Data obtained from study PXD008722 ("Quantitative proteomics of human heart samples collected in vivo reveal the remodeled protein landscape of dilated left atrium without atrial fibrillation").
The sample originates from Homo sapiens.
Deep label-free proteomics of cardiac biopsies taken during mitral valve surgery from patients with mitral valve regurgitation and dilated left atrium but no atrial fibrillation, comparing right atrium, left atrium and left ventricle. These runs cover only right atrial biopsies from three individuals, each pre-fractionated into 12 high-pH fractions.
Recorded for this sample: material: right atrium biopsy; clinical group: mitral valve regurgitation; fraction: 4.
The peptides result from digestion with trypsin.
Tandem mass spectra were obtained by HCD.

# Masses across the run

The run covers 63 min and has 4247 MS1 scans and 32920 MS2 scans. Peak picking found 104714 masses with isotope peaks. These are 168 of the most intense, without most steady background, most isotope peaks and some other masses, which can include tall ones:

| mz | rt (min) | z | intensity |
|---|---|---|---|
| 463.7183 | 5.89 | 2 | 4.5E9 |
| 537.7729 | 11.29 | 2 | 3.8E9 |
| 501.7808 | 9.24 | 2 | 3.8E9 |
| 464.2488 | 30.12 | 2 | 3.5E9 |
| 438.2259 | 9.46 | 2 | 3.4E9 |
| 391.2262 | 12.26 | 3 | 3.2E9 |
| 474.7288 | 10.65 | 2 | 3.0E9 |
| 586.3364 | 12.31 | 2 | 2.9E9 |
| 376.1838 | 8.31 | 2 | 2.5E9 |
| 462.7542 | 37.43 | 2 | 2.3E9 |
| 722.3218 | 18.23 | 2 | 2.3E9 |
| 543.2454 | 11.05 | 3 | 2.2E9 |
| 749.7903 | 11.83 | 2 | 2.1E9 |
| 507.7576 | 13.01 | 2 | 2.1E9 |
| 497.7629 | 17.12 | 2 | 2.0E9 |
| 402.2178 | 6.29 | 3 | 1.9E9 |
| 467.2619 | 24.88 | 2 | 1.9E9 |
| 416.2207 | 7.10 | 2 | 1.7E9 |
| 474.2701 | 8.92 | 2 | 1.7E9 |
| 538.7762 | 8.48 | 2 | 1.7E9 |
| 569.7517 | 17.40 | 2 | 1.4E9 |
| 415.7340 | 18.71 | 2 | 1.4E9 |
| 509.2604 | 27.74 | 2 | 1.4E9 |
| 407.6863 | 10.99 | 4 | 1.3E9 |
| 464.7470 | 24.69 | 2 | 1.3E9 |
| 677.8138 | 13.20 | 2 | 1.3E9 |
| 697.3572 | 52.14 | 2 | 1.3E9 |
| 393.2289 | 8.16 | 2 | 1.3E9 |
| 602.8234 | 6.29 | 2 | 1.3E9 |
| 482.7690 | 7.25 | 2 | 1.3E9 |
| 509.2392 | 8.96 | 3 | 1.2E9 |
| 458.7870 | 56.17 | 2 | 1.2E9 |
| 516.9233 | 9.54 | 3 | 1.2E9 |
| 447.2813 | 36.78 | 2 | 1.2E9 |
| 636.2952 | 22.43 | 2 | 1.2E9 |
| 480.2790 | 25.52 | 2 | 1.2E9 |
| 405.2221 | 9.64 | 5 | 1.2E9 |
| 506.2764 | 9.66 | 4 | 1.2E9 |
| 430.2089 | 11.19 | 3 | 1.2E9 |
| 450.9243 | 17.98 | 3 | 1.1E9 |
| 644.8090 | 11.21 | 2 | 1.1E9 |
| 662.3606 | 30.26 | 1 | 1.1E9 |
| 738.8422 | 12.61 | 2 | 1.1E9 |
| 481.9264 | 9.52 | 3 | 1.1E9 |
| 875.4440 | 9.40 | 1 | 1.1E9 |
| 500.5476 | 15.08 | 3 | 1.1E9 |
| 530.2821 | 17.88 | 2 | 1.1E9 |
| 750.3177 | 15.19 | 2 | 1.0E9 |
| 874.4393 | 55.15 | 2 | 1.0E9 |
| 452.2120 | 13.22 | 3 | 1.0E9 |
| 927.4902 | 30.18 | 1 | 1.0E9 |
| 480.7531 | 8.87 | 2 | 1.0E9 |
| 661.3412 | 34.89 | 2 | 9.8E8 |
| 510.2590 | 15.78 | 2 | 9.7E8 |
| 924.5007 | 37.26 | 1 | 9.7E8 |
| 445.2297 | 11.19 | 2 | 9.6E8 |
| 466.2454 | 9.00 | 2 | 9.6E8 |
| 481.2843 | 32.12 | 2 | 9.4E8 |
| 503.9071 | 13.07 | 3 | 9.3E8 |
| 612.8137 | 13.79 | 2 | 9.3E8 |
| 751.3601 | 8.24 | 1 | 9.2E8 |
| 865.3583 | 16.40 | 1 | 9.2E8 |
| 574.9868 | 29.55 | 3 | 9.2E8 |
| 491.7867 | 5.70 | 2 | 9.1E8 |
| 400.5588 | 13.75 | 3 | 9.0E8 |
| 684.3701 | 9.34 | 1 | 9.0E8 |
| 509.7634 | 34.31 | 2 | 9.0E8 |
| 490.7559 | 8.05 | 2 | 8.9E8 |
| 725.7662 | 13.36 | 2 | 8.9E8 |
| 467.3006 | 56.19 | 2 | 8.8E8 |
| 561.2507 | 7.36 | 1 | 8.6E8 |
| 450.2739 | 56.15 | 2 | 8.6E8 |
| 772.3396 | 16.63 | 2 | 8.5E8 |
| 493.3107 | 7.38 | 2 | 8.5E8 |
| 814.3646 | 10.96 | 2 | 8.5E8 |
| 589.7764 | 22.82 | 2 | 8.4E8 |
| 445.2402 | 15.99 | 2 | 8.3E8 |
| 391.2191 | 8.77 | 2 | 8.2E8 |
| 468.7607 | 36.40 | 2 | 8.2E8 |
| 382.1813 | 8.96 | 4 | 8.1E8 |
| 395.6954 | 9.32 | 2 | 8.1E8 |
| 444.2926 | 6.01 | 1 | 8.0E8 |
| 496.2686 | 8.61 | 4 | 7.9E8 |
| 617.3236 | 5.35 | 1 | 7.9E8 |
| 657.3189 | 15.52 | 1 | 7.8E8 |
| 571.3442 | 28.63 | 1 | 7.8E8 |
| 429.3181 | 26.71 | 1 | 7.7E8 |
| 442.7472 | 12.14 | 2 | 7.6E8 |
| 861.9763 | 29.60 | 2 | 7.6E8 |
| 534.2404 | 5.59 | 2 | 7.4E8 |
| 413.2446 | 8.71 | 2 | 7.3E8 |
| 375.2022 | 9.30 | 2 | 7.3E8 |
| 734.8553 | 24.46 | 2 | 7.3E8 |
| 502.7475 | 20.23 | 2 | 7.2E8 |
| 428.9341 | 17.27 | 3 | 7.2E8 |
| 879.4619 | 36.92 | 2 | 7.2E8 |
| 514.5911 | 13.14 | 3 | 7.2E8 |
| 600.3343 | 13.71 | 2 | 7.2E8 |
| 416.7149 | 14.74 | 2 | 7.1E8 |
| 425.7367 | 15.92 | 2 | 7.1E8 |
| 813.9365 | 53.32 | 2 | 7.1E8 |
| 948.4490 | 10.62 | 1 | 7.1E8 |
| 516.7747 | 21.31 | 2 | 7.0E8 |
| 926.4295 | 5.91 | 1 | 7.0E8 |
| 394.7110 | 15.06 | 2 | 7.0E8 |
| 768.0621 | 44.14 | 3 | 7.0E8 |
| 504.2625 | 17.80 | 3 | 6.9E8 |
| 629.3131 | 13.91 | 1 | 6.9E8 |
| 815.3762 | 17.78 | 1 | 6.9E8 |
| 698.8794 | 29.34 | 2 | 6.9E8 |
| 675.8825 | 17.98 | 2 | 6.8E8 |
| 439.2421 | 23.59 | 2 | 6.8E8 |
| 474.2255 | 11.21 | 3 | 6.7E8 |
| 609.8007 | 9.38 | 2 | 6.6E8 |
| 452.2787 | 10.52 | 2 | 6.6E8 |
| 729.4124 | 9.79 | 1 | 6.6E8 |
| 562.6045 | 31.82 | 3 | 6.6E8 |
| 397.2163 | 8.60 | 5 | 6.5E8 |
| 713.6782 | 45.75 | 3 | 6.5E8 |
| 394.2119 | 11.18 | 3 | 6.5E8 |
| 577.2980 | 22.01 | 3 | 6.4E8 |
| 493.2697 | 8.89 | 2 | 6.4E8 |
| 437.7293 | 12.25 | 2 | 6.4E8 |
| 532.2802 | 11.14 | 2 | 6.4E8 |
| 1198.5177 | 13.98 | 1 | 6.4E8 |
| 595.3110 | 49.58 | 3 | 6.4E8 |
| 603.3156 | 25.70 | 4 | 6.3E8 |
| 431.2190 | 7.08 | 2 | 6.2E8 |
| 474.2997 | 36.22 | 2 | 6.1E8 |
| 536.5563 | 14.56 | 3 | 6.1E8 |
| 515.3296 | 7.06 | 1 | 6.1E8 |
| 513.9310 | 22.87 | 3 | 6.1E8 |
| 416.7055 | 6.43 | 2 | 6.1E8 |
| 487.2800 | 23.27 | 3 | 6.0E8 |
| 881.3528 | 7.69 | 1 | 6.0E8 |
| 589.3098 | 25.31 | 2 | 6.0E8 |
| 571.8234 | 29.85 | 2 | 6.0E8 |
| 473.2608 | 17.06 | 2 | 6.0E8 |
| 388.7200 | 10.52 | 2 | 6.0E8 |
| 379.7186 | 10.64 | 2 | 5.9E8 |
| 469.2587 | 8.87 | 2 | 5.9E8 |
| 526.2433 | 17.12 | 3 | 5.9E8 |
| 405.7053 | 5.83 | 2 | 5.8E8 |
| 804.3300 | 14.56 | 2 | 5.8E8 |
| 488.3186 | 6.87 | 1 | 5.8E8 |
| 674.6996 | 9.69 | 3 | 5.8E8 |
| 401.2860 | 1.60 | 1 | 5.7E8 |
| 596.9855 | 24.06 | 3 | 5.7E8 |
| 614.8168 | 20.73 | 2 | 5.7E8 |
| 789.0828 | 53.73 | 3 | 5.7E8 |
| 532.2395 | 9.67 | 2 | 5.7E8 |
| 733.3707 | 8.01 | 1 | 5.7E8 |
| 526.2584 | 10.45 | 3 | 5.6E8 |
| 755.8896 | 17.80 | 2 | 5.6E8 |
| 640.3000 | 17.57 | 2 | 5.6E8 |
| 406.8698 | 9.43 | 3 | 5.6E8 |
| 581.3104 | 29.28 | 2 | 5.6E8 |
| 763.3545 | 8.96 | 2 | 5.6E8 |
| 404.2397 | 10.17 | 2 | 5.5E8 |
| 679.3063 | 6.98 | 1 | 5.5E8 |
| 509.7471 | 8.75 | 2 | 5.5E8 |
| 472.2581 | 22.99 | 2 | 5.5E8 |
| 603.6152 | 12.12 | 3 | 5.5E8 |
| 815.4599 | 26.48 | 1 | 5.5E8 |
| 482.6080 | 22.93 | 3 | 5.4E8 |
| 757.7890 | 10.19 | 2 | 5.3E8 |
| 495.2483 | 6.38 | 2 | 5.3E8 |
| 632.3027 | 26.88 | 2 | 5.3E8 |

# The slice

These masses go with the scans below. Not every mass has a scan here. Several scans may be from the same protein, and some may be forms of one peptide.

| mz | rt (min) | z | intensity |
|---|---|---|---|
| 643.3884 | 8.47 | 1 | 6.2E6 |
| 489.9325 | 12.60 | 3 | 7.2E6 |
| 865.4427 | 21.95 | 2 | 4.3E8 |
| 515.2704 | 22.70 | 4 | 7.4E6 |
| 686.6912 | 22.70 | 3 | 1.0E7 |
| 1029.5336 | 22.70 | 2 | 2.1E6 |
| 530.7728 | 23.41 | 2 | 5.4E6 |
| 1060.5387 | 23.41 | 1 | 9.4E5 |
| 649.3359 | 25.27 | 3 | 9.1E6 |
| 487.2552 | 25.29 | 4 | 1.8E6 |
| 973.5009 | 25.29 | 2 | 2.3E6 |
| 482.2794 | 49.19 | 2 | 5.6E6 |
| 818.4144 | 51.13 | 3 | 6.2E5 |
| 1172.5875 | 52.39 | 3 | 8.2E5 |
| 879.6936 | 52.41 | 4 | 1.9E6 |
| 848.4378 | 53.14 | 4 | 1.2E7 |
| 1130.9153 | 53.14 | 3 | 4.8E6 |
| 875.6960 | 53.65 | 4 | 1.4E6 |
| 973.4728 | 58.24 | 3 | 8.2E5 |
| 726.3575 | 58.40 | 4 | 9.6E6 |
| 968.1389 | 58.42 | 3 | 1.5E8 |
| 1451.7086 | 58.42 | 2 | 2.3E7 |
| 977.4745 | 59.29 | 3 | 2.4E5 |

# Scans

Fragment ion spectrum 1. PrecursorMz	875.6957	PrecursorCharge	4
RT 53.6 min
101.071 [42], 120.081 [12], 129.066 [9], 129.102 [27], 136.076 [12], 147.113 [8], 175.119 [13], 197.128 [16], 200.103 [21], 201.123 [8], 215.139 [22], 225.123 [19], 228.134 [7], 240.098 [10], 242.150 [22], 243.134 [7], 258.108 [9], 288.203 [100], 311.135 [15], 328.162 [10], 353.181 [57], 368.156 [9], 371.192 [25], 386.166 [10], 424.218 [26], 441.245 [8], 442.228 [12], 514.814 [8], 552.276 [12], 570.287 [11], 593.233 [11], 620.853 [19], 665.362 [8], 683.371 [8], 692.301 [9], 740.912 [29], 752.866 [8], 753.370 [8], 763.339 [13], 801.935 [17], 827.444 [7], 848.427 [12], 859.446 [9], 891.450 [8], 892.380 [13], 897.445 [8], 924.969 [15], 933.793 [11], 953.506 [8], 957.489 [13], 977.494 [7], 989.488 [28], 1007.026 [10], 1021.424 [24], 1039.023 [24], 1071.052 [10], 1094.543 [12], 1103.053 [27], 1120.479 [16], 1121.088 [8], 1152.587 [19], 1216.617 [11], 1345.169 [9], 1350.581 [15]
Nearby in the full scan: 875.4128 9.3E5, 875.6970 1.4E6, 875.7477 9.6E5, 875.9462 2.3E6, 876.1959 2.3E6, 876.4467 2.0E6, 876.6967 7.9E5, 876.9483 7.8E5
Top candidate: ELQAQLQEQQVQVEMDM(+15.99)SKPDLTAALRDIR (prob. 99%)
Source protein: Desmin (DES, P17661)
Peak identities: 101.071 (immonium Q); 175.119 (y1); 200.103 (int QA); 215.139 (a2); 225.123 (b2-H2O); 228.134 (int QV); 240.098 (int QE-H2O); 242.150 (int LQ); 243.134 (b2); 258.108 (int QE); 288.203 (y2); 328.162 (int QAQ); 353.181 (b3-H2O); 368.156 (int QEQ-H2O); 371.192 (b3); 386.166 (int QEQ); 424.218 (b4-H2O); 441.245 (int LQAQ); 442.228 (b4); 514.814 (y9(2+)); 552.276 (b5-H2O); 570.287 (b5); 620.853 (y11(2+)); 665.362 (b6-H2O); 683.371 (b6); 801.935 (y14(2+)); 827.444 (y15-CH4SO(2+)); 859.446 (y15(2+)); 924.969 (y16(2+)); 957.489 (y17-CH4SO(2+)); 977.494 (y25(3+)); 989.488 (y17(2+)); 1007.026 (y18-CH4SO(2+)); 1039.023 (y18(2+)); 1071.052 (y19-CH4SO(2+)); 1094.543 (y19-NH3(2+)); 1103.053 (y19(2+)); 1152.587 (y20(2+)); 1216.617 (y21(2+)); 1345.169 (y23(2+))

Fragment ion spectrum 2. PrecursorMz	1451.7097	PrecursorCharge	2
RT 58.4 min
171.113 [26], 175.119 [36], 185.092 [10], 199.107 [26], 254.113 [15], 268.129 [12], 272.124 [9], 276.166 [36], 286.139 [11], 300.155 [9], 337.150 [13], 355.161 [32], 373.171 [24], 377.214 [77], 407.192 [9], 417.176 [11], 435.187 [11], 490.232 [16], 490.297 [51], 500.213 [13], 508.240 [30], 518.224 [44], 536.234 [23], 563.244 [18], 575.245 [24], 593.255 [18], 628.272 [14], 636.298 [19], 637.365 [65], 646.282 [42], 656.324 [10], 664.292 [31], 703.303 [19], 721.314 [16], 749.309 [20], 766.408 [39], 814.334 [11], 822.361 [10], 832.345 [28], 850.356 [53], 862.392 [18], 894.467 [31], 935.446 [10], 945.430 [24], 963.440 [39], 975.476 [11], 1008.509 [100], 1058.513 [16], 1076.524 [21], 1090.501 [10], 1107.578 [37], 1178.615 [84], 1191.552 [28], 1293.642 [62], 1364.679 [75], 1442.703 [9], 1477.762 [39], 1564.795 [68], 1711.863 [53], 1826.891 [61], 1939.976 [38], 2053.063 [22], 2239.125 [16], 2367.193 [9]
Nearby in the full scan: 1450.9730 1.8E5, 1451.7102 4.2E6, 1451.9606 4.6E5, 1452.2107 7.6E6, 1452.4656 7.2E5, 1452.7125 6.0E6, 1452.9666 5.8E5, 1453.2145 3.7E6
Top candidate: TPSSYGAGELLDFSLADAVNQEFLTTR (prob. 99%)
Source protein: Desmin (DES, P17661)
Peak identities: 171.113 (a2); 175.119 (y1); 185.092 (int PS); 199.107 (b2); 254.113 (int PSS-H2O); 268.129 (b3-H2O); 272.124 (int PSS); 276.166 (y2); 286.139 (b3); 300.155 (int GEL); 355.161 (b4-H2O); 373.171 (b4); 377.214 (y3); 435.187 (int PSSY); 490.297 (y4); 508.240 (a5); 518.224 (b5-H2O); 536.234 (b5); 563.244 (int PSSYGA); 575.245 (b6-H2O); 593.255 (b6); 636.298 (a7); 637.365 (y5); 646.282 (b7-H2O); 664.292 (b7); 703.303 (b8-H2O); 721.314 (b8); 766.408 (y6); 822.361 (a9); 832.345 (b9-H2O); 850.356 (b9); 894.467 (y7); 935.446 (a10); 945.430 (b10-H2O); 963.440 (b10); 1008.509 (y8); 1058.513 (b11-H2O); 1076.524 (b11); 1107.578 (y9); 1178.615 (y10); 1191.552 (b12); 1293.642 (y11); 1364.679 (y12); 1442.703 (p-H2O(2+)); 1477.762 (y13); 1564.795 (y14); 1711.863 (y15); 1826.891 (y16); 1939.976 (y17); 2053.063 (y18); 2239.125 (y20); 2367.193 (y22)

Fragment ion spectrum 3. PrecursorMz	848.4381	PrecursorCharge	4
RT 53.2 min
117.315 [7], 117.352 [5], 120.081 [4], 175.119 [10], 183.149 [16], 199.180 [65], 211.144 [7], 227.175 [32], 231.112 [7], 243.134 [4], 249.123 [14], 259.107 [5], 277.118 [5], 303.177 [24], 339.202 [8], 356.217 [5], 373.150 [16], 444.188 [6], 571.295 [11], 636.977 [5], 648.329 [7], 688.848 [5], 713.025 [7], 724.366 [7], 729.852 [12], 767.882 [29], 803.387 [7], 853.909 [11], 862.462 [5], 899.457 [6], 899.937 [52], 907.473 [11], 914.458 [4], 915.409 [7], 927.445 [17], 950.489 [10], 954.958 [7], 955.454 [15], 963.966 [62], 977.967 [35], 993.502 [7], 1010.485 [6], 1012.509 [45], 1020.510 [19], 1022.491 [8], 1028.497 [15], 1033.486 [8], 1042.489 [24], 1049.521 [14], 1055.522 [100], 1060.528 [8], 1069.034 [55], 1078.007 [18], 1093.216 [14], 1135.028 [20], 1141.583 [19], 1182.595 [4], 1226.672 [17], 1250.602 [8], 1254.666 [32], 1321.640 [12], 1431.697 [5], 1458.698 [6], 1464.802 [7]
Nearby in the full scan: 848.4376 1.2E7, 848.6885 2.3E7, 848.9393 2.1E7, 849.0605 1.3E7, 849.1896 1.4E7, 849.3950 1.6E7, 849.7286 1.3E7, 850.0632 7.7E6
Top candidate: LLEGEESRINLPIQTYSALNFRETSPEQR (prob. 99%)
Source protein: Desmin (DES, P17661)
Peak identities: 120.081 (immonium F); 175.119 (y1); 183.149 (int LP-CO); 199.180 (a2); 211.144 (int LP); 227.175 (b2); 243.134 (int LE); 303.177 (y2); 339.202 (int PIQ); 356.217 (b3); 571.295 (b10(2+)); 688.848 (y11(2+)); 713.025 (y18(3+)); 724.366 (y12(2+)); 767.882 (y13(2+)); 899.937 (y15(2+)); 907.473 (y23(3+)); 914.458 (b8); 950.489 (y24(3+)); 954.958 (y16-H2O(2+)); 955.454 (y16-NH3(2+)); 963.966 (y16(2+)); 993.502 (y25(3+)); 1012.509 (y26(3+)); 1020.510 (y17(2+)); 1055.522 (y27(3+)); 1060.528 (y18-NH3(2+)); 1069.034 (y18(2+)); 1093.216 (y28(3+)); 1141.583 (b10); 1182.595 (y20(2+)); 1226.672 (a11); 1254.666 (b11); 1464.802 (b13)

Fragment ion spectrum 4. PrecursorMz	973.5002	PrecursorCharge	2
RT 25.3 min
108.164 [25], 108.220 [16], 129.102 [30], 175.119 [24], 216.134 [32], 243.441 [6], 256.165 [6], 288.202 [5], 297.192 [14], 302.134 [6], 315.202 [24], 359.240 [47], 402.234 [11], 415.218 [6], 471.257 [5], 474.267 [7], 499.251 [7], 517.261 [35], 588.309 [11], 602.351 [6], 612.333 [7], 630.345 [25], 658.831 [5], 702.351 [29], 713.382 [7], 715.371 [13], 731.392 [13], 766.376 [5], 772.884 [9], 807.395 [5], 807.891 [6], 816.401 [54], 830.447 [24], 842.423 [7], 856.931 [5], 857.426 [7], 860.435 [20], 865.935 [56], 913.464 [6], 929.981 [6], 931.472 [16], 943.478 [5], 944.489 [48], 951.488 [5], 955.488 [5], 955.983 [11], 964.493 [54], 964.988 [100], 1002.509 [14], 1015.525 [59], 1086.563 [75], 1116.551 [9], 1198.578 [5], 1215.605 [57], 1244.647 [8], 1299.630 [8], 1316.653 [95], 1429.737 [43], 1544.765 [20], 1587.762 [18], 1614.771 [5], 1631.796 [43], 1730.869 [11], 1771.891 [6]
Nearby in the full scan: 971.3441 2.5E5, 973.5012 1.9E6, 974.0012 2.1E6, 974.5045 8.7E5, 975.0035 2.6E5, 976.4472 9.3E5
Top candidate: SKVSDLTQ(+0.98)AANKNNDALR (prob. 99%)
Source protein: Desmin (DES, P17661)
Peak identities: 175.119 (y1); 216.134 (b2); 288.202 (y2); 297.192 (b3-H2O); 302.134 (int VSD); 315.202 (b3); 359.240 (y3); 402.234 (b4); 415.218 (int VSDL); 474.267 (y4); 499.251 (b5-H2O); 517.261 (b5); 588.309 (y5); 602.351 (a6); 612.333 (b6-H2O); 630.345 (b6); 658.831 (y12(2+)); 702.351 (y6); 713.382 (b7-H2O); 715.371 (y13(2+)); 731.392 (b7); 772.884 (y14(2+)); 807.395 (y15-H2O(2+)); 807.891 (y15-NH3(2+)); 816.401 (y15(2+)); 830.447 (y7); 842.423 (b8-H2O); 856.931 (y16-H2O(2+)); 857.426 (y16-NH3(2+)); 860.435 (b8); 865.935 (y16(2+)); 913.464 (b9-H2O); 929.981 (y17(2+)); 931.472 (b9); 944.489 (y8); 964.493 (p-H2O(2+)); 964.988 (p-NH3(2+)); 1002.509 (b10); 1015.525 (y9); 1086.563 (y10); 1116.551 (b11); 1198.578 (y11-NH3); 1215.605 (y11); 1244.647 (b12); 1299.630 (y12-NH3); 1316.653 (y12); 1429.737 (y13); 1544.765 (y14); 1587.762 (b15); 1614.771 (y15-NH3); 1631.796 (y15); 1730.869 (y16); 1771.891 (b17)

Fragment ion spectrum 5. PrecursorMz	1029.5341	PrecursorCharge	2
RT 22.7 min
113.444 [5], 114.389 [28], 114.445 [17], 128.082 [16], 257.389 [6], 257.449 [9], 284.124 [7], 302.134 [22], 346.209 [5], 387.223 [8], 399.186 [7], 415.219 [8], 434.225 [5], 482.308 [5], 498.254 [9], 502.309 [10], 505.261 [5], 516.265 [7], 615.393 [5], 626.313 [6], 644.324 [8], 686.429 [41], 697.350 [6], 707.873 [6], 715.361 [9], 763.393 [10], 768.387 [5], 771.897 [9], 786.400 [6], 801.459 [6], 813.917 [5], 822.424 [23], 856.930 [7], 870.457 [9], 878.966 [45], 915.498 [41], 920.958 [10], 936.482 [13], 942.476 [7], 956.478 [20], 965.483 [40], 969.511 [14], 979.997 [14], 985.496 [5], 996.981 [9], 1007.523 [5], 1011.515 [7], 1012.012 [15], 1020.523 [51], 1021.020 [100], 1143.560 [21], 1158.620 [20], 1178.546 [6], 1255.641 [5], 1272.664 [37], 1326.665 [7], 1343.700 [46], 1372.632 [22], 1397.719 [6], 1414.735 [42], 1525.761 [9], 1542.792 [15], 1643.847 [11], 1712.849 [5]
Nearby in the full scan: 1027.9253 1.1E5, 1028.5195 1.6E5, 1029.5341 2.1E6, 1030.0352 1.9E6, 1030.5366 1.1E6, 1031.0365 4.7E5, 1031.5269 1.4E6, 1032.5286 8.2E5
Top candidate: VSDLTQAANKN(+0.98)NDALRQAK (prob. 99%)
Source protein: Desmin (DES, P17661)
Peak identities: 284.124 (b3-H2O); 302.134 (b3); 346.209 (y3); 387.223 (a4); 415.219 (b4); 498.254 (b5-H2O); 502.309 (y4); 516.265 (b5); 615.393 (y5); 626.313 (b6-H2O); 644.324 (b6); 686.429 (y6); 697.350 (b7-H2O); 707.873 (y13(2+)); 715.361 (b7); 763.393 (y14-NH3(2+)); 768.387 (b8-H2O); 771.897 (y14(2+)); 786.400 (b8); 801.459 (y7); 813.917 (y15-NH3(2+)); 822.424 (y15(2+)); 856.930 (b16(2+)); 870.457 (y16-NH3(2+)); 878.966 (y16(2+)); 915.498 (y8); 920.958 (b17(2+)); 936.482 (y17(2+)); 956.478 (b18(2+)); 979.997 (y18(2+)); 1011.515 (b10-NH3); 1020.523 (p-H2O(2+)); 1021.020 (p-NH3(2+)); 1143.560 (b11); 1158.620 (y10); 1255.641 (y11-NH3); 1272.664 (y11); 1326.665 (y12-NH3); 1343.700 (y12); 1372.632 (b13); 1397.719 (y13-NH3); 1414.735 (y13); 1525.761 (y14-NH3); 1542.792 (y14); 1643.847 (y15); 1712.849 (b16)

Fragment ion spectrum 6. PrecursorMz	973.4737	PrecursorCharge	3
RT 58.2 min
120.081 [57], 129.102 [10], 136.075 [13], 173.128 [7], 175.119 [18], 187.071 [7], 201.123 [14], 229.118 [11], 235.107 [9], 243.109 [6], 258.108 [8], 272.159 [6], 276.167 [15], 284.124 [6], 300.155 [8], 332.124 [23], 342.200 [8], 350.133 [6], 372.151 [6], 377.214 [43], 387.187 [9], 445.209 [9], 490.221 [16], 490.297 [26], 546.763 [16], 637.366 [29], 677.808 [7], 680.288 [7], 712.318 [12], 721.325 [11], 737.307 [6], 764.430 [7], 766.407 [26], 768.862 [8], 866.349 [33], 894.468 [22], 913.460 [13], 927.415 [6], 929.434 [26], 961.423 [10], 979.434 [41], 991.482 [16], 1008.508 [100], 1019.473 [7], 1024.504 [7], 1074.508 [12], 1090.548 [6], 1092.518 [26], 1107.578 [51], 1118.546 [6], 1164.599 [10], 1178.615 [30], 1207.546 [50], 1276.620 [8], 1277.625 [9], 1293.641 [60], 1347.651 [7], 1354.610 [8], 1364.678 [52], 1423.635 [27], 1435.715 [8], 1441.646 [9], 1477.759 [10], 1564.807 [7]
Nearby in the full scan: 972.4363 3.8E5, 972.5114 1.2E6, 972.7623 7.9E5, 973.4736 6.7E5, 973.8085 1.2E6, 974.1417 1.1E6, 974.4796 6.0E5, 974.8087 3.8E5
Against scan 2, this peptide measures about 15.99 Da heavier. The peaks in common include scan 2's y7, y8, y9, y10, y11, y12, y13 and y14. Shifted by that mass: scan 2's b7 to 680.288, b8 to 737.307, b9 to 866.349, b10 to 979.434, b11 to 1092.518.
Top candidate: TP(+15.99)SSYGAGELLDFSLADAVNQEFLTTR (prob. 70%); else something else (prob. 30%)
Source protein: Desmin (DES, P17661), if the peptide is right
Peak identities: 120.081 (immonium F); 136.075 (immonium Y); 173.128 (int SL-CO); 175.119 (y1); 187.071 (int GE); 201.123 (int SL); 229.118 (int LD); 235.107 (int FS); 243.109 (int NQ); 258.108 (int QE); 272.159 (int SLA); 276.167 (y2); 284.124 (b3-H2O); 300.155 (int GEL); 332.124 (int DFS-H2O); 342.200 (int LLD); 350.133 (int DFS); 372.151 (int NQE); 377.214 (y3); 387.187 (int SLAD); 490.297 (y4); 637.366 (y5); 680.288 (b7); 737.307 (b8); 766.407 (y6); 866.349 (b9); 894.468 (y7); 961.423 (b10-H2O); 979.434 (b10); 991.482 (y8-NH3); 1008.508 (y8); 1074.508 (b11-H2O); 1090.548 (y9-NH3); 1092.518 (b11); 1107.578 (y9); 1178.615 (y10); 1207.546 (b12); 1276.620 (y11-NH3); 1277.625 (y11-NH3+i); 1293.641 (y11); 1347.651 (y12-NH3); 1354.610 (b13); 1364.678 (y12); 1423.635 (b14-H2O); 1441.646 (b14); 1477.759 (y13); 1564.807 (y14)

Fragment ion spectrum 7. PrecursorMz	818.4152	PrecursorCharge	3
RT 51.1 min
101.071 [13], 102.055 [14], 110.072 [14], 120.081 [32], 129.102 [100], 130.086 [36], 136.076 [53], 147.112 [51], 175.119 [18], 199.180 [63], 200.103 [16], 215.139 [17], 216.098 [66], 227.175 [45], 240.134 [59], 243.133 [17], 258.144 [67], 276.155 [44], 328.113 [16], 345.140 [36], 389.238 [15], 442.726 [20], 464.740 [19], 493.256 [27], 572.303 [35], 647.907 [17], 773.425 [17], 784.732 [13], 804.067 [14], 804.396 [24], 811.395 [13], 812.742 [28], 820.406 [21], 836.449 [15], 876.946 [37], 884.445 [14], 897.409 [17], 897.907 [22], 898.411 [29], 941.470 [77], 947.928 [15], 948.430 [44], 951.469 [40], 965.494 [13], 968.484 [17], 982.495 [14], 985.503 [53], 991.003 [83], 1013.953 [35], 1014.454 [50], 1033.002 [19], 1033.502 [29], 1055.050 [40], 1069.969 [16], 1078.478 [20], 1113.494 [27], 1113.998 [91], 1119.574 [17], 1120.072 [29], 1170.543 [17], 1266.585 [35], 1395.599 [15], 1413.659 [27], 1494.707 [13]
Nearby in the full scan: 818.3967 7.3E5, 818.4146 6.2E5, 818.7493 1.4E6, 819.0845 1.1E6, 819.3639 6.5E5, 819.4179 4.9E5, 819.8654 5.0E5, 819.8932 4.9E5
Top candidate: TNEKVELQELNDRFANYIEK (prob. 99%)
Source protein: Desmin (DES, P17661)
Peak identities: 101.071 (immonium Q); 102.055 (immonium E); 120.081 (immonium F); 129.102 (y1-H2O); 130.086 (y1-NH3); 136.076 (immonium Y); 147.112 (y1); 215.139 (int EL-CO); 216.098 (b2); 243.133 (int EL); 258.144 (y2-H2O); 276.155 (y2); 328.113 (b3-NH3); 345.140 (b3); 389.238 (y3); 442.726 (y7(2+)); 572.303 (b5); 784.732 (y19(3+)); 811.395 (y13-H2O(2+)); 812.742 (p-NH3(3+)); 820.406 (y13(2+)); 876.946 (y14(2+)); 884.445 (y7); 941.470 (y15(2+)); 951.469 (b16(2+)); 982.495 (y16-NH3(2+)); 991.003 (y16(2+)); 1033.002 (b17(2+)); 1033.502 (b17(2+)+i); 1055.050 (y17(2+)); 1119.574 (y18(2+)); 1120.072 (y18(2+)+i); 1494.707 (y12-NH3)

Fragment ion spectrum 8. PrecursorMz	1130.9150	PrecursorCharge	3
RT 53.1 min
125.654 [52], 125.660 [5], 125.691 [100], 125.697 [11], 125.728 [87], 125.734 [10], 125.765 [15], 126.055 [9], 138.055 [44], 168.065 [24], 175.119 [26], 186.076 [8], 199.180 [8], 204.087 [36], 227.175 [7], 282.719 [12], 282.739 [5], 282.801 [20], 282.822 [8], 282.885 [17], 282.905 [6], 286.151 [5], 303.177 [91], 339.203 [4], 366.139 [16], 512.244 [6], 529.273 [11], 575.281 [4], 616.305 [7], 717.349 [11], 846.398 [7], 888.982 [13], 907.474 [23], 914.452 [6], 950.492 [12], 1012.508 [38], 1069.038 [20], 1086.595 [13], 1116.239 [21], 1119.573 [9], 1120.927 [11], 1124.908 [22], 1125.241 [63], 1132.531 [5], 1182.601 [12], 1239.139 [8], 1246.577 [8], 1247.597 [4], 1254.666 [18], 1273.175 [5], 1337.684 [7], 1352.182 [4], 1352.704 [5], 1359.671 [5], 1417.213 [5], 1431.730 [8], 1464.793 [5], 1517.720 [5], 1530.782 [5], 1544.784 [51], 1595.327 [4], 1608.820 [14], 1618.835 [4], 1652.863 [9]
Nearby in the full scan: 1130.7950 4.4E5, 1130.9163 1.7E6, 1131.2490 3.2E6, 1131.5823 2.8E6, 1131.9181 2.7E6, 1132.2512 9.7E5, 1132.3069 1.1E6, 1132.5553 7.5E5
The same neutral mass as scan 3, at another charge and at about the same time. Shared peaks include that scan's b8, b11, b13, y1, y2, y18(2+), y20(2+) and y26(3+).
Top candidate: LLEGEESRINLPIQTYSALNFRETSPEQR (prob. 90%)
Source protein: Desmin (DES, P17661)
Peak identities: 175.119 (y1); 199.180 (a2); 227.175 (b2); 286.151 (y2-NH3); 303.177 (y2); 339.203 (int PIQ); 512.244 (y4-NH3); 529.273 (y4); 575.281 (y9(2+)); 616.305 (y5); 717.349 (y6); 846.398 (y7); 914.452 (b8); 1012.508 (y26(3+)); 1069.038 (y18(2+)); 1124.908 (p-H2O(3+)); 1125.241 (p-NH3(3+)); 1132.531 (y9-NH3); 1182.601 (y20(2+)); 1239.139 (y21(2+)); 1246.577 (y10-NH3); 1254.666 (b11); 1273.175 (b22(2+)); 1337.684 (b23(2+)); 1352.182 (y23-NH3(2+)); 1359.671 (y11-NH3); 1431.730 (b25(2+)); 1464.793 (b13); 1517.720 (y13-NH3); 1544.784 (b27(2+)); 1608.820 (b28(2+))

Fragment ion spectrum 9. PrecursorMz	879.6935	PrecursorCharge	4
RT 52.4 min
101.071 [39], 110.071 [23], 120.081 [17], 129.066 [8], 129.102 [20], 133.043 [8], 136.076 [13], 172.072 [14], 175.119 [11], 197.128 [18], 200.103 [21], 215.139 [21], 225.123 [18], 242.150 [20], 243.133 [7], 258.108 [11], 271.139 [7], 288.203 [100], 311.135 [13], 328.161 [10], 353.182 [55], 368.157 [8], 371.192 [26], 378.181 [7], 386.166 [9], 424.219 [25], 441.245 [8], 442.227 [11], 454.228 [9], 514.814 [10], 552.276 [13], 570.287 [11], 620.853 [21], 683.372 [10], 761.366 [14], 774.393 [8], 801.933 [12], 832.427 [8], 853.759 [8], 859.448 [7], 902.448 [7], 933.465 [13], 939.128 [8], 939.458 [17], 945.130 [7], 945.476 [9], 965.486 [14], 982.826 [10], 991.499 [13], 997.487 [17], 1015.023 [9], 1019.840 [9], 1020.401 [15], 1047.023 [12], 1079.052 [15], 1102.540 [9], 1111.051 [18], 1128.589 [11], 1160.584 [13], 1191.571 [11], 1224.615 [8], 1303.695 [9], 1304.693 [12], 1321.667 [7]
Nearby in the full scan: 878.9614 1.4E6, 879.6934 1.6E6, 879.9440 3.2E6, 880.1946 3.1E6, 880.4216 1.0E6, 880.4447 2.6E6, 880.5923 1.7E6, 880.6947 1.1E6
Compared with scan 1, this peptide measures about 15.99 Da heavier. Recurring here: scan 1's b5, b6, y1, y2, y9(2+), y11(2+), y14(2+) and y15(2+). Moved by the same mass, divided by the ion's charge: that scan's y17(2+) to 997.487, y18(2+) to 1047.023, y19(2+) to 1111.051, y20(2+) to 1160.584, y21(2+) to 1224.615.
Top candidate: ELQAQLQEQQVQVEM(+15.99)DM(+15.99)SKPDLTAALRDIR (prob. 99%)
Source protein: Desmin (DES, P17661)
Peak identities: 101.071 (immonium Q); 175.119 (y1); 200.103 (int QA); 215.139 (a2); 225.123 (b2-H2O); 242.150 (int LQ); 243.133 (b2); 258.108 (int QE); 288.203 (y2); 328.161 (int QAQ); 353.182 (b3-H2O); 368.157 (int QEQ-H2O); 371.192 (b3); 386.166 (int QEQ); 424.219 (b4-H2O); 441.245 (int LQAQ); 442.227 (b4); 514.814 (y9(2+)); 552.276 (b5-H2O); 570.287 (b5); 620.853 (y11(2+)); 683.372 (b6); 801.933 (y14(2+)); 859.448 (y15(2+)); 902.448 (y23(3+)); 945.130 (y24(3+)); 965.486 (y17-CH4SO(2+)); 982.826 (y25(3+)); 997.487 (y17(2+)); 1015.023 (y18-CH4SO(2+)); 1047.023 (y18(2+)); 1079.052 (y19-CH4SO(2+)); 1102.540 (y19-NH3(2+)); 1111.051 (y19(2+)); 1128.589 (y20-CH4SO(2+)); 1160.584 (y20(2+)); 1224.615 (y21(2+))

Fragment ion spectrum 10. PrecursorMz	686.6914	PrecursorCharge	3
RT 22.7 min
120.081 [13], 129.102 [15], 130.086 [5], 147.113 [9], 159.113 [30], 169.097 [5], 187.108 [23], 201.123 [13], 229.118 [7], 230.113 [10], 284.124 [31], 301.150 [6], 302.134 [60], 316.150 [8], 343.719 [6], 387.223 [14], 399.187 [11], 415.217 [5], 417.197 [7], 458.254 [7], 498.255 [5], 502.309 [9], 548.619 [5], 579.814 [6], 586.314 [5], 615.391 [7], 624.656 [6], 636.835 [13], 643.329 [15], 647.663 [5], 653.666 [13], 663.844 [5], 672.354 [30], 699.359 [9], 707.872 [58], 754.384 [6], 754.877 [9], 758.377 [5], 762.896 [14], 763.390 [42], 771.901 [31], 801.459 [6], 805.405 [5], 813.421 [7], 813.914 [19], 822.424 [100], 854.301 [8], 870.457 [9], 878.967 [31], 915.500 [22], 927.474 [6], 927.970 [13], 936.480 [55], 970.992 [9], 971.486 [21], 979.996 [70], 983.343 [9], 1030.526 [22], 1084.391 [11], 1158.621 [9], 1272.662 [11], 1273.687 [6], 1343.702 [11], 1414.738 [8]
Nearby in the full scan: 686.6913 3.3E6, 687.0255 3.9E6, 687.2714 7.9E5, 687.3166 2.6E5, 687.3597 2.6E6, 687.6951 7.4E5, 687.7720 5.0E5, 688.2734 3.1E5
The same neutral mass as scan 5, in a different charge state and at about the same time. The peaks in common include that scan's y12, y13, y13(2+), y14(2+), y15(2+), y16(2+), y17(2+) and y18(2+).
Top candidate: VSDLTQAANKN(+0.98)NDALRQAK (prob. 99%)
Source protein: Desmin (DES, P17661)
Peak identities: 129.102 (y1-H2O); 130.086 (y1-NH3); 147.113 (y1); 159.113 (a2); 169.097 (b2-H2O); 187.108 (b2); 201.123 (y2-NH3); 229.118 (int DL); 230.113 (int TQ); 284.124 (b3-H2O); 301.150 (int TQA); 302.134 (b3); 316.150 (int SDL); 343.719 (y6(2+)); 387.223 (a4); 415.217 (b4); 417.197 (int SDLT); 458.254 (y8(2+)); 498.255 (b5-H2O); 502.309 (y4); 579.814 (y10(2+)); 586.314 (y16(3+)); 615.391 (y5); 624.656 (y17(3+)); 636.835 (y11(2+)); 653.666 (y18(3+)); 663.844 (y12-NH3(2+)); 672.354 (y12(2+)); 699.359 (y13-NH3(2+)); 707.872 (y13(2+)); 762.896 (y14-H2O(2+)); 763.390 (y14-NH3(2+)); 771.901 (y14(2+)); 801.459 (y7); 813.421 (y15-H2O(2+)); 813.914 (y15-NH3(2+)); 822.424 (y15(2+)); 870.457 (y16-NH3(2+)); 878.967 (y16(2+)); 915.500 (y8); 927.474 (y17-H2O(2+)); 927.970 (y17-NH3(2+)); 936.480 (y17(2+)); 970.992 (y18-H2O(2+)); 971.486 (y18-NH3(2+)); 979.996 (y18(2+)); 1030.526 (y9); 1158.621 (y10); 1272.662 (y11); 1343.702 (y12); 1414.738 (y13)

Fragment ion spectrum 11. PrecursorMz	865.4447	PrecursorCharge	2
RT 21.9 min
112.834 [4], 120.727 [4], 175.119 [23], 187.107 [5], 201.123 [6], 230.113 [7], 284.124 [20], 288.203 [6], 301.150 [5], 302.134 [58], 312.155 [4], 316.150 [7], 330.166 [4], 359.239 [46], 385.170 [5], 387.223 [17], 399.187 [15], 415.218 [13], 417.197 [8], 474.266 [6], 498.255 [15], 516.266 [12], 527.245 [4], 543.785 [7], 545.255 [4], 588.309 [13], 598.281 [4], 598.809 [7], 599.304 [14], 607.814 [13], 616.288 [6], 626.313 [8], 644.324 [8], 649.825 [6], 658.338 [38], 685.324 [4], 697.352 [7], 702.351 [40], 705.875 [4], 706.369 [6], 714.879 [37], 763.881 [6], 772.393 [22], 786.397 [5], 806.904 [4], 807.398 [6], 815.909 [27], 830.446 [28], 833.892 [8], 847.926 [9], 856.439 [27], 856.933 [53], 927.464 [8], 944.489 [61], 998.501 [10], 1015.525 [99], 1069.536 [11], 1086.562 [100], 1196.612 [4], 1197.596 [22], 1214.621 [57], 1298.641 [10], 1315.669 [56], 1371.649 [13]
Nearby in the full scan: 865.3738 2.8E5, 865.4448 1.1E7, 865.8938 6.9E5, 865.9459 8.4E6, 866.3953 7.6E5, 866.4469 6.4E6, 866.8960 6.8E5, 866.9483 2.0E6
Against scan 4, this peptide measures about 216.11 Da lighter. Recurring here: scan 4's y3, y4, y5, y6, y7, y8, y9 and y10. Moved by the same mass: scan 4's b8 to 644.324 (b6 here), b10 to 786.397 (b8 here), b15 to 1371.649 (b13 here).
Top candidate: VSDLTQAANKNNDALR (prob. 99%)
Source protein: Desmin (DES, P17661)
Peak identities: 175.119 (y1); 187.107 (b2); 230.113 (int TQ); 284.124 (b3-H2O); 288.203 (y2); 301.150 (int TQA); 302.134 (b3); 312.155 (int DLT-H2O); 316.150 (int SDL); 330.166 (int DLT); 359.239 (y3); 387.223 (a4); 415.218 (b4); 417.197 (int SDLT); 474.266 (y4); 498.255 (b5-H2O); 516.266 (b5); 543.785 (y10(2+)); 588.309 (y5); 598.809 (y11-H2O(2+)); 599.304 (y11-NH3(2+)); 607.814 (y11(2+)); 626.313 (b6-H2O); 644.324 (b6); 649.825 (y12-NH3(2+)); 658.338 (y12(2+)); 685.324 (y6-NH3); 697.352 (b7-H2O); 702.351 (y6); 705.875 (y13-H2O(2+)); 706.369 (y13-NH3(2+)); 714.879 (y13(2+)); 763.881 (y14-NH3(2+)); 772.393 (y14(2+)); 786.397 (b8); 806.904 (y15-H2O(2+)); 807.398 (y15-NH3(2+)); 815.909 (y15(2+)); 830.446 (y7); 856.439 (p-H2O(2+)); 856.933 (p-NH3(2+)); 927.464 (y8-NH3); 944.489 (y8); 998.501 (y9-NH3); 1015.525 (y9); 1069.536 (y10-NH3); 1086.562 (y10); 1196.612 (y11-H2O); 1197.596 (y11-NH3); 1214.621 (y11); 1298.641 (y12-NH3); 1315.669 (y12); 1371.649 (b13)

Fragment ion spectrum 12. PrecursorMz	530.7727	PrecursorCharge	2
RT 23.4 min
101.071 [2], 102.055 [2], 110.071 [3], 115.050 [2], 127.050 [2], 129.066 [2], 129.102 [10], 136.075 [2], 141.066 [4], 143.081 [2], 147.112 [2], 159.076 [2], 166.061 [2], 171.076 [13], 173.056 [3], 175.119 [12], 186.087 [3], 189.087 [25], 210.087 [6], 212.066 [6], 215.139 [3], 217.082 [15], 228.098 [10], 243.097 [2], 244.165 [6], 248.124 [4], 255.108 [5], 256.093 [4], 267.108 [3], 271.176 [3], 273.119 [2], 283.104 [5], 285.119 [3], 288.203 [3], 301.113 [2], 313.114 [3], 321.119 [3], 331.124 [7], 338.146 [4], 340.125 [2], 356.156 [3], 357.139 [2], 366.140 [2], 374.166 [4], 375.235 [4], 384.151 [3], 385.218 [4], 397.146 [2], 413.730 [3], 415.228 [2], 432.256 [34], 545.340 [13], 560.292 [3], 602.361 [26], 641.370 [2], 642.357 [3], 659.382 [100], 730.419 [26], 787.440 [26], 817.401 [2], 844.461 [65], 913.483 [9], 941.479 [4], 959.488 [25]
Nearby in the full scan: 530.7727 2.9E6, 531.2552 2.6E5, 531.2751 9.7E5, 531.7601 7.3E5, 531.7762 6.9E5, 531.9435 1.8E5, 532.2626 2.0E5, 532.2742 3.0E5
Top candidate: TS(+27.99)GGAGGLGSLR (prob. 90%)
Source protein: Desmin (DES, P17661)
Peak identities: 101.071 (int GA-CO); 115.050 (int GG); 129.066 (int GA); 173.056 (int S(+27.99)G); 175.119 (y1); 186.087 (int GGA); 189.087 (a2); 217.082 (b2); 256.093 (b3-H2O); 271.176 (y2-NH3); 288.203 (y2); 301.113 (int S(+27.99)GGA); 313.114 (b4-H2O); 331.124 (b4); 375.235 (y3); 384.151 (b5-H2O); 385.218 (y9-H2O(2+)); 413.730 (y10-H2O(2+)); 415.228 (y4-NH3); 432.256 (y4); 545.340 (y5); 602.361 (y6); 641.370 (y7-H2O); 642.357 (y7-NH3); 659.382 (y7); 730.419 (y8); 787.440 (y9); 844.461 (y10); 941.479 (y11-H2O); 959.488 (y11)

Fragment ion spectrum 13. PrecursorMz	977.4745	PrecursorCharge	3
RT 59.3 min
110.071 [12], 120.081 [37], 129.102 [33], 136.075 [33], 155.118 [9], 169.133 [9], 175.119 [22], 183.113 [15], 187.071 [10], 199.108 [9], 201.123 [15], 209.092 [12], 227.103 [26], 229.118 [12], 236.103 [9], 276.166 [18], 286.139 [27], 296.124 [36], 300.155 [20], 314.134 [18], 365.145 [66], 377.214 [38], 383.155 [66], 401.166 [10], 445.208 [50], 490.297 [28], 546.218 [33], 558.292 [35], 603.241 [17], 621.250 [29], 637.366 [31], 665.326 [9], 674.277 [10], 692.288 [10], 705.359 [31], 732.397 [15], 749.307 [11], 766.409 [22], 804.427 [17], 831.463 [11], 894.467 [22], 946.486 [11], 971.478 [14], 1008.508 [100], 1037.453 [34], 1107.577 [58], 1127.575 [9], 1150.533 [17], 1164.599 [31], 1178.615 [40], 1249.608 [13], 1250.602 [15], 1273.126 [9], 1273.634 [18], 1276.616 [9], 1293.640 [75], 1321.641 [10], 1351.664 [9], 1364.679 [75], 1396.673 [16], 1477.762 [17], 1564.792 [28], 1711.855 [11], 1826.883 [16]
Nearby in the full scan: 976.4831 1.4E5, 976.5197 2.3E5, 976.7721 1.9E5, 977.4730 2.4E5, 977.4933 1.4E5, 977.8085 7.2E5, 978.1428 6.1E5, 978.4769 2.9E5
Top candidate: unknown

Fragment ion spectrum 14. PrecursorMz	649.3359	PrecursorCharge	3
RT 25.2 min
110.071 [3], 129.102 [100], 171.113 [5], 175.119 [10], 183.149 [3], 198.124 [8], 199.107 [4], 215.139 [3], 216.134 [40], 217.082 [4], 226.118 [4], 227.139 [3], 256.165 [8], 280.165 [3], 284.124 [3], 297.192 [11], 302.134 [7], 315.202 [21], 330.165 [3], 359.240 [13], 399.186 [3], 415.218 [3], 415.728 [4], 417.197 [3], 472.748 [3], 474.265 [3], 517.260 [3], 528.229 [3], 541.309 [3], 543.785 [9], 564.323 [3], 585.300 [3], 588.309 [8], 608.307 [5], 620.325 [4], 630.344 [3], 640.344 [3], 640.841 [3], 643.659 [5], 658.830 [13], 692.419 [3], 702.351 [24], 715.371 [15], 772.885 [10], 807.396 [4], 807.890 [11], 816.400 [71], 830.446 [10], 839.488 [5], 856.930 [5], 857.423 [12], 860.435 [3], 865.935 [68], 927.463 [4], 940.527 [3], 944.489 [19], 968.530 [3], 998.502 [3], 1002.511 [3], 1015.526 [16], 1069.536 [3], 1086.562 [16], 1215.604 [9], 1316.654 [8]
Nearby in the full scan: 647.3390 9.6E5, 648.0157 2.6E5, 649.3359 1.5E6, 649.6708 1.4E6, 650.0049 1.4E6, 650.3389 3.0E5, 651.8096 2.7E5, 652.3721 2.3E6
Same neutral mass as scan 4, in a different charge state and at about the same time. The peaks in common include scan 4's y10, y11, y12, y12(2+), y13(2+), y14(2+), y15(2+) and y16(2+).
Top candidate: SKVSDLTQ(+0.98)AANKNNDALR (prob. 99%)
Source protein: Desmin (DES, P17661)
Peak identities: 175.119 (y1); 198.124 (b2-H2O); 199.107 (b2-NH3); 215.139 (int LT); 216.134 (b2); 284.124 (int VSD-H2O); 297.192 (b3-H2O); 302.134 (int VSD); 315.202 (b3); 330.165 (int DLT); 359.240 (y3); 415.218 (int VSDL); 415.728 (y7(2+)); 417.197 (int SDLT); 472.748 (y8(2+)); 474.265 (y4); 517.260 (b5); 543.785 (y10(2+)); 588.309 (y5); 608.307 (y11(2+)); 620.325 (y17(3+)); 630.344 (b6); 643.659 (p-NH3(3+)); 658.830 (y12(2+)); 702.351 (y6); 715.371 (y13(2+)); 772.885 (y14(2+)); 807.396 (y15-H2O(2+)); 807.890 (y15-NH3(2+)); 816.400 (y15(2+)); 830.446 (y7); 856.930 (y16-H2O(2+)); 857.423 (y16-NH3(2+)); 860.435 (b8); 865.935 (y16(2+)); 927.463 (y8-NH3); 944.489 (y8); 998.502 (y9-NH3); 1002.511 (b10); 1015.526 (y9); 1069.536 (y10-NH3); 1086.562 (y10); 1215.604 (y11); 1316.654 (y12)

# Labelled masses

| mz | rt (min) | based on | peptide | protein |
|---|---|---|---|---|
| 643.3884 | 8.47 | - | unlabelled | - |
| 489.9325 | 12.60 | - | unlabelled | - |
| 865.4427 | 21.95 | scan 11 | VSDLTQAANKNNDALR | DES |
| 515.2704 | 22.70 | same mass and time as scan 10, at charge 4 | VSDLTQAANKN(+0.98)NDALRQAK | DES |
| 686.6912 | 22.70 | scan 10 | VSDLTQAANKN(+0.98)NDALRQAK | DES |
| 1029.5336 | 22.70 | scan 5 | VSDLTQAANKN(+0.98)NDALRQAK | DES |
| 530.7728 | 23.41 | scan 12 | TS(+27.99)GGAGGLGSLR | DES |
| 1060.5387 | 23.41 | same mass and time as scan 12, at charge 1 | TS(+27.99)GGAGGLGSLR | DES |
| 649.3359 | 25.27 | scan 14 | SKVSDLTQ(+0.98)AANKNNDALR | DES |
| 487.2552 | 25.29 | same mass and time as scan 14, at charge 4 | SKVSDLTQ(+0.98)AANKNNDALR | DES |
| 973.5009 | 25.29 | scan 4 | SKVSDLTQ(+0.98)AANKNNDALR | DES |
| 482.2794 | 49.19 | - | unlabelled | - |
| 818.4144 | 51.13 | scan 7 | TNEKVELQELNDRFANYIEK | DES |
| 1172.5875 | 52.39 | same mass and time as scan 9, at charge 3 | ELQAQLQEQQVQVEM(+15.99)DM(+15.99)SKPDLTAALRDIR | DES |
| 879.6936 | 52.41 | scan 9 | ELQAQLQEQQVQVEM(+15.99)DM(+15.99)SKPDLTAALRDIR | DES |
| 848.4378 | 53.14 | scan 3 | LLEGEESRINLPIQTYSALNFRETSPEQR | DES |
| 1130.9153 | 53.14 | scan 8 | LLEGEESRINLPIQTYSALNFRETSPEQR | DES |
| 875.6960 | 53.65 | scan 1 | ELQAQLQEQQVQVEMDM(+15.99)SKPDLTAALRDIR | DES |
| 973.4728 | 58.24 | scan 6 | TP(+15.99)SSYGAGELLDFSLADAVNQEFLTTR (uncertain) | DES, if the peptide is right |
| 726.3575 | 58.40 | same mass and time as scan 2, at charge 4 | TPSSYGAGELLDFSLADAVNQEFLTTR | DES |
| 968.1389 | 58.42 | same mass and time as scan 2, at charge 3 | TPSSYGAGELLDFSLADAVNQEFLTTR | DES |
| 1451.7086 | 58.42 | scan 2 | TPSSYGAGELLDFSLADAVNQEFLTTR | DES |
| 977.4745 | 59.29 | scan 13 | unlabelled | - |

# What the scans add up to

- Scans 1, 2, 3, 4, 5, 7, 8, 9, 10, 11, 12 and 14: 8 peptides of Desmin (DES, P17661). These scans cover residues 59-70, 79-125, 249-278, 298-318 and 408-436 of its 470 residues. Scan 6 may belong here too.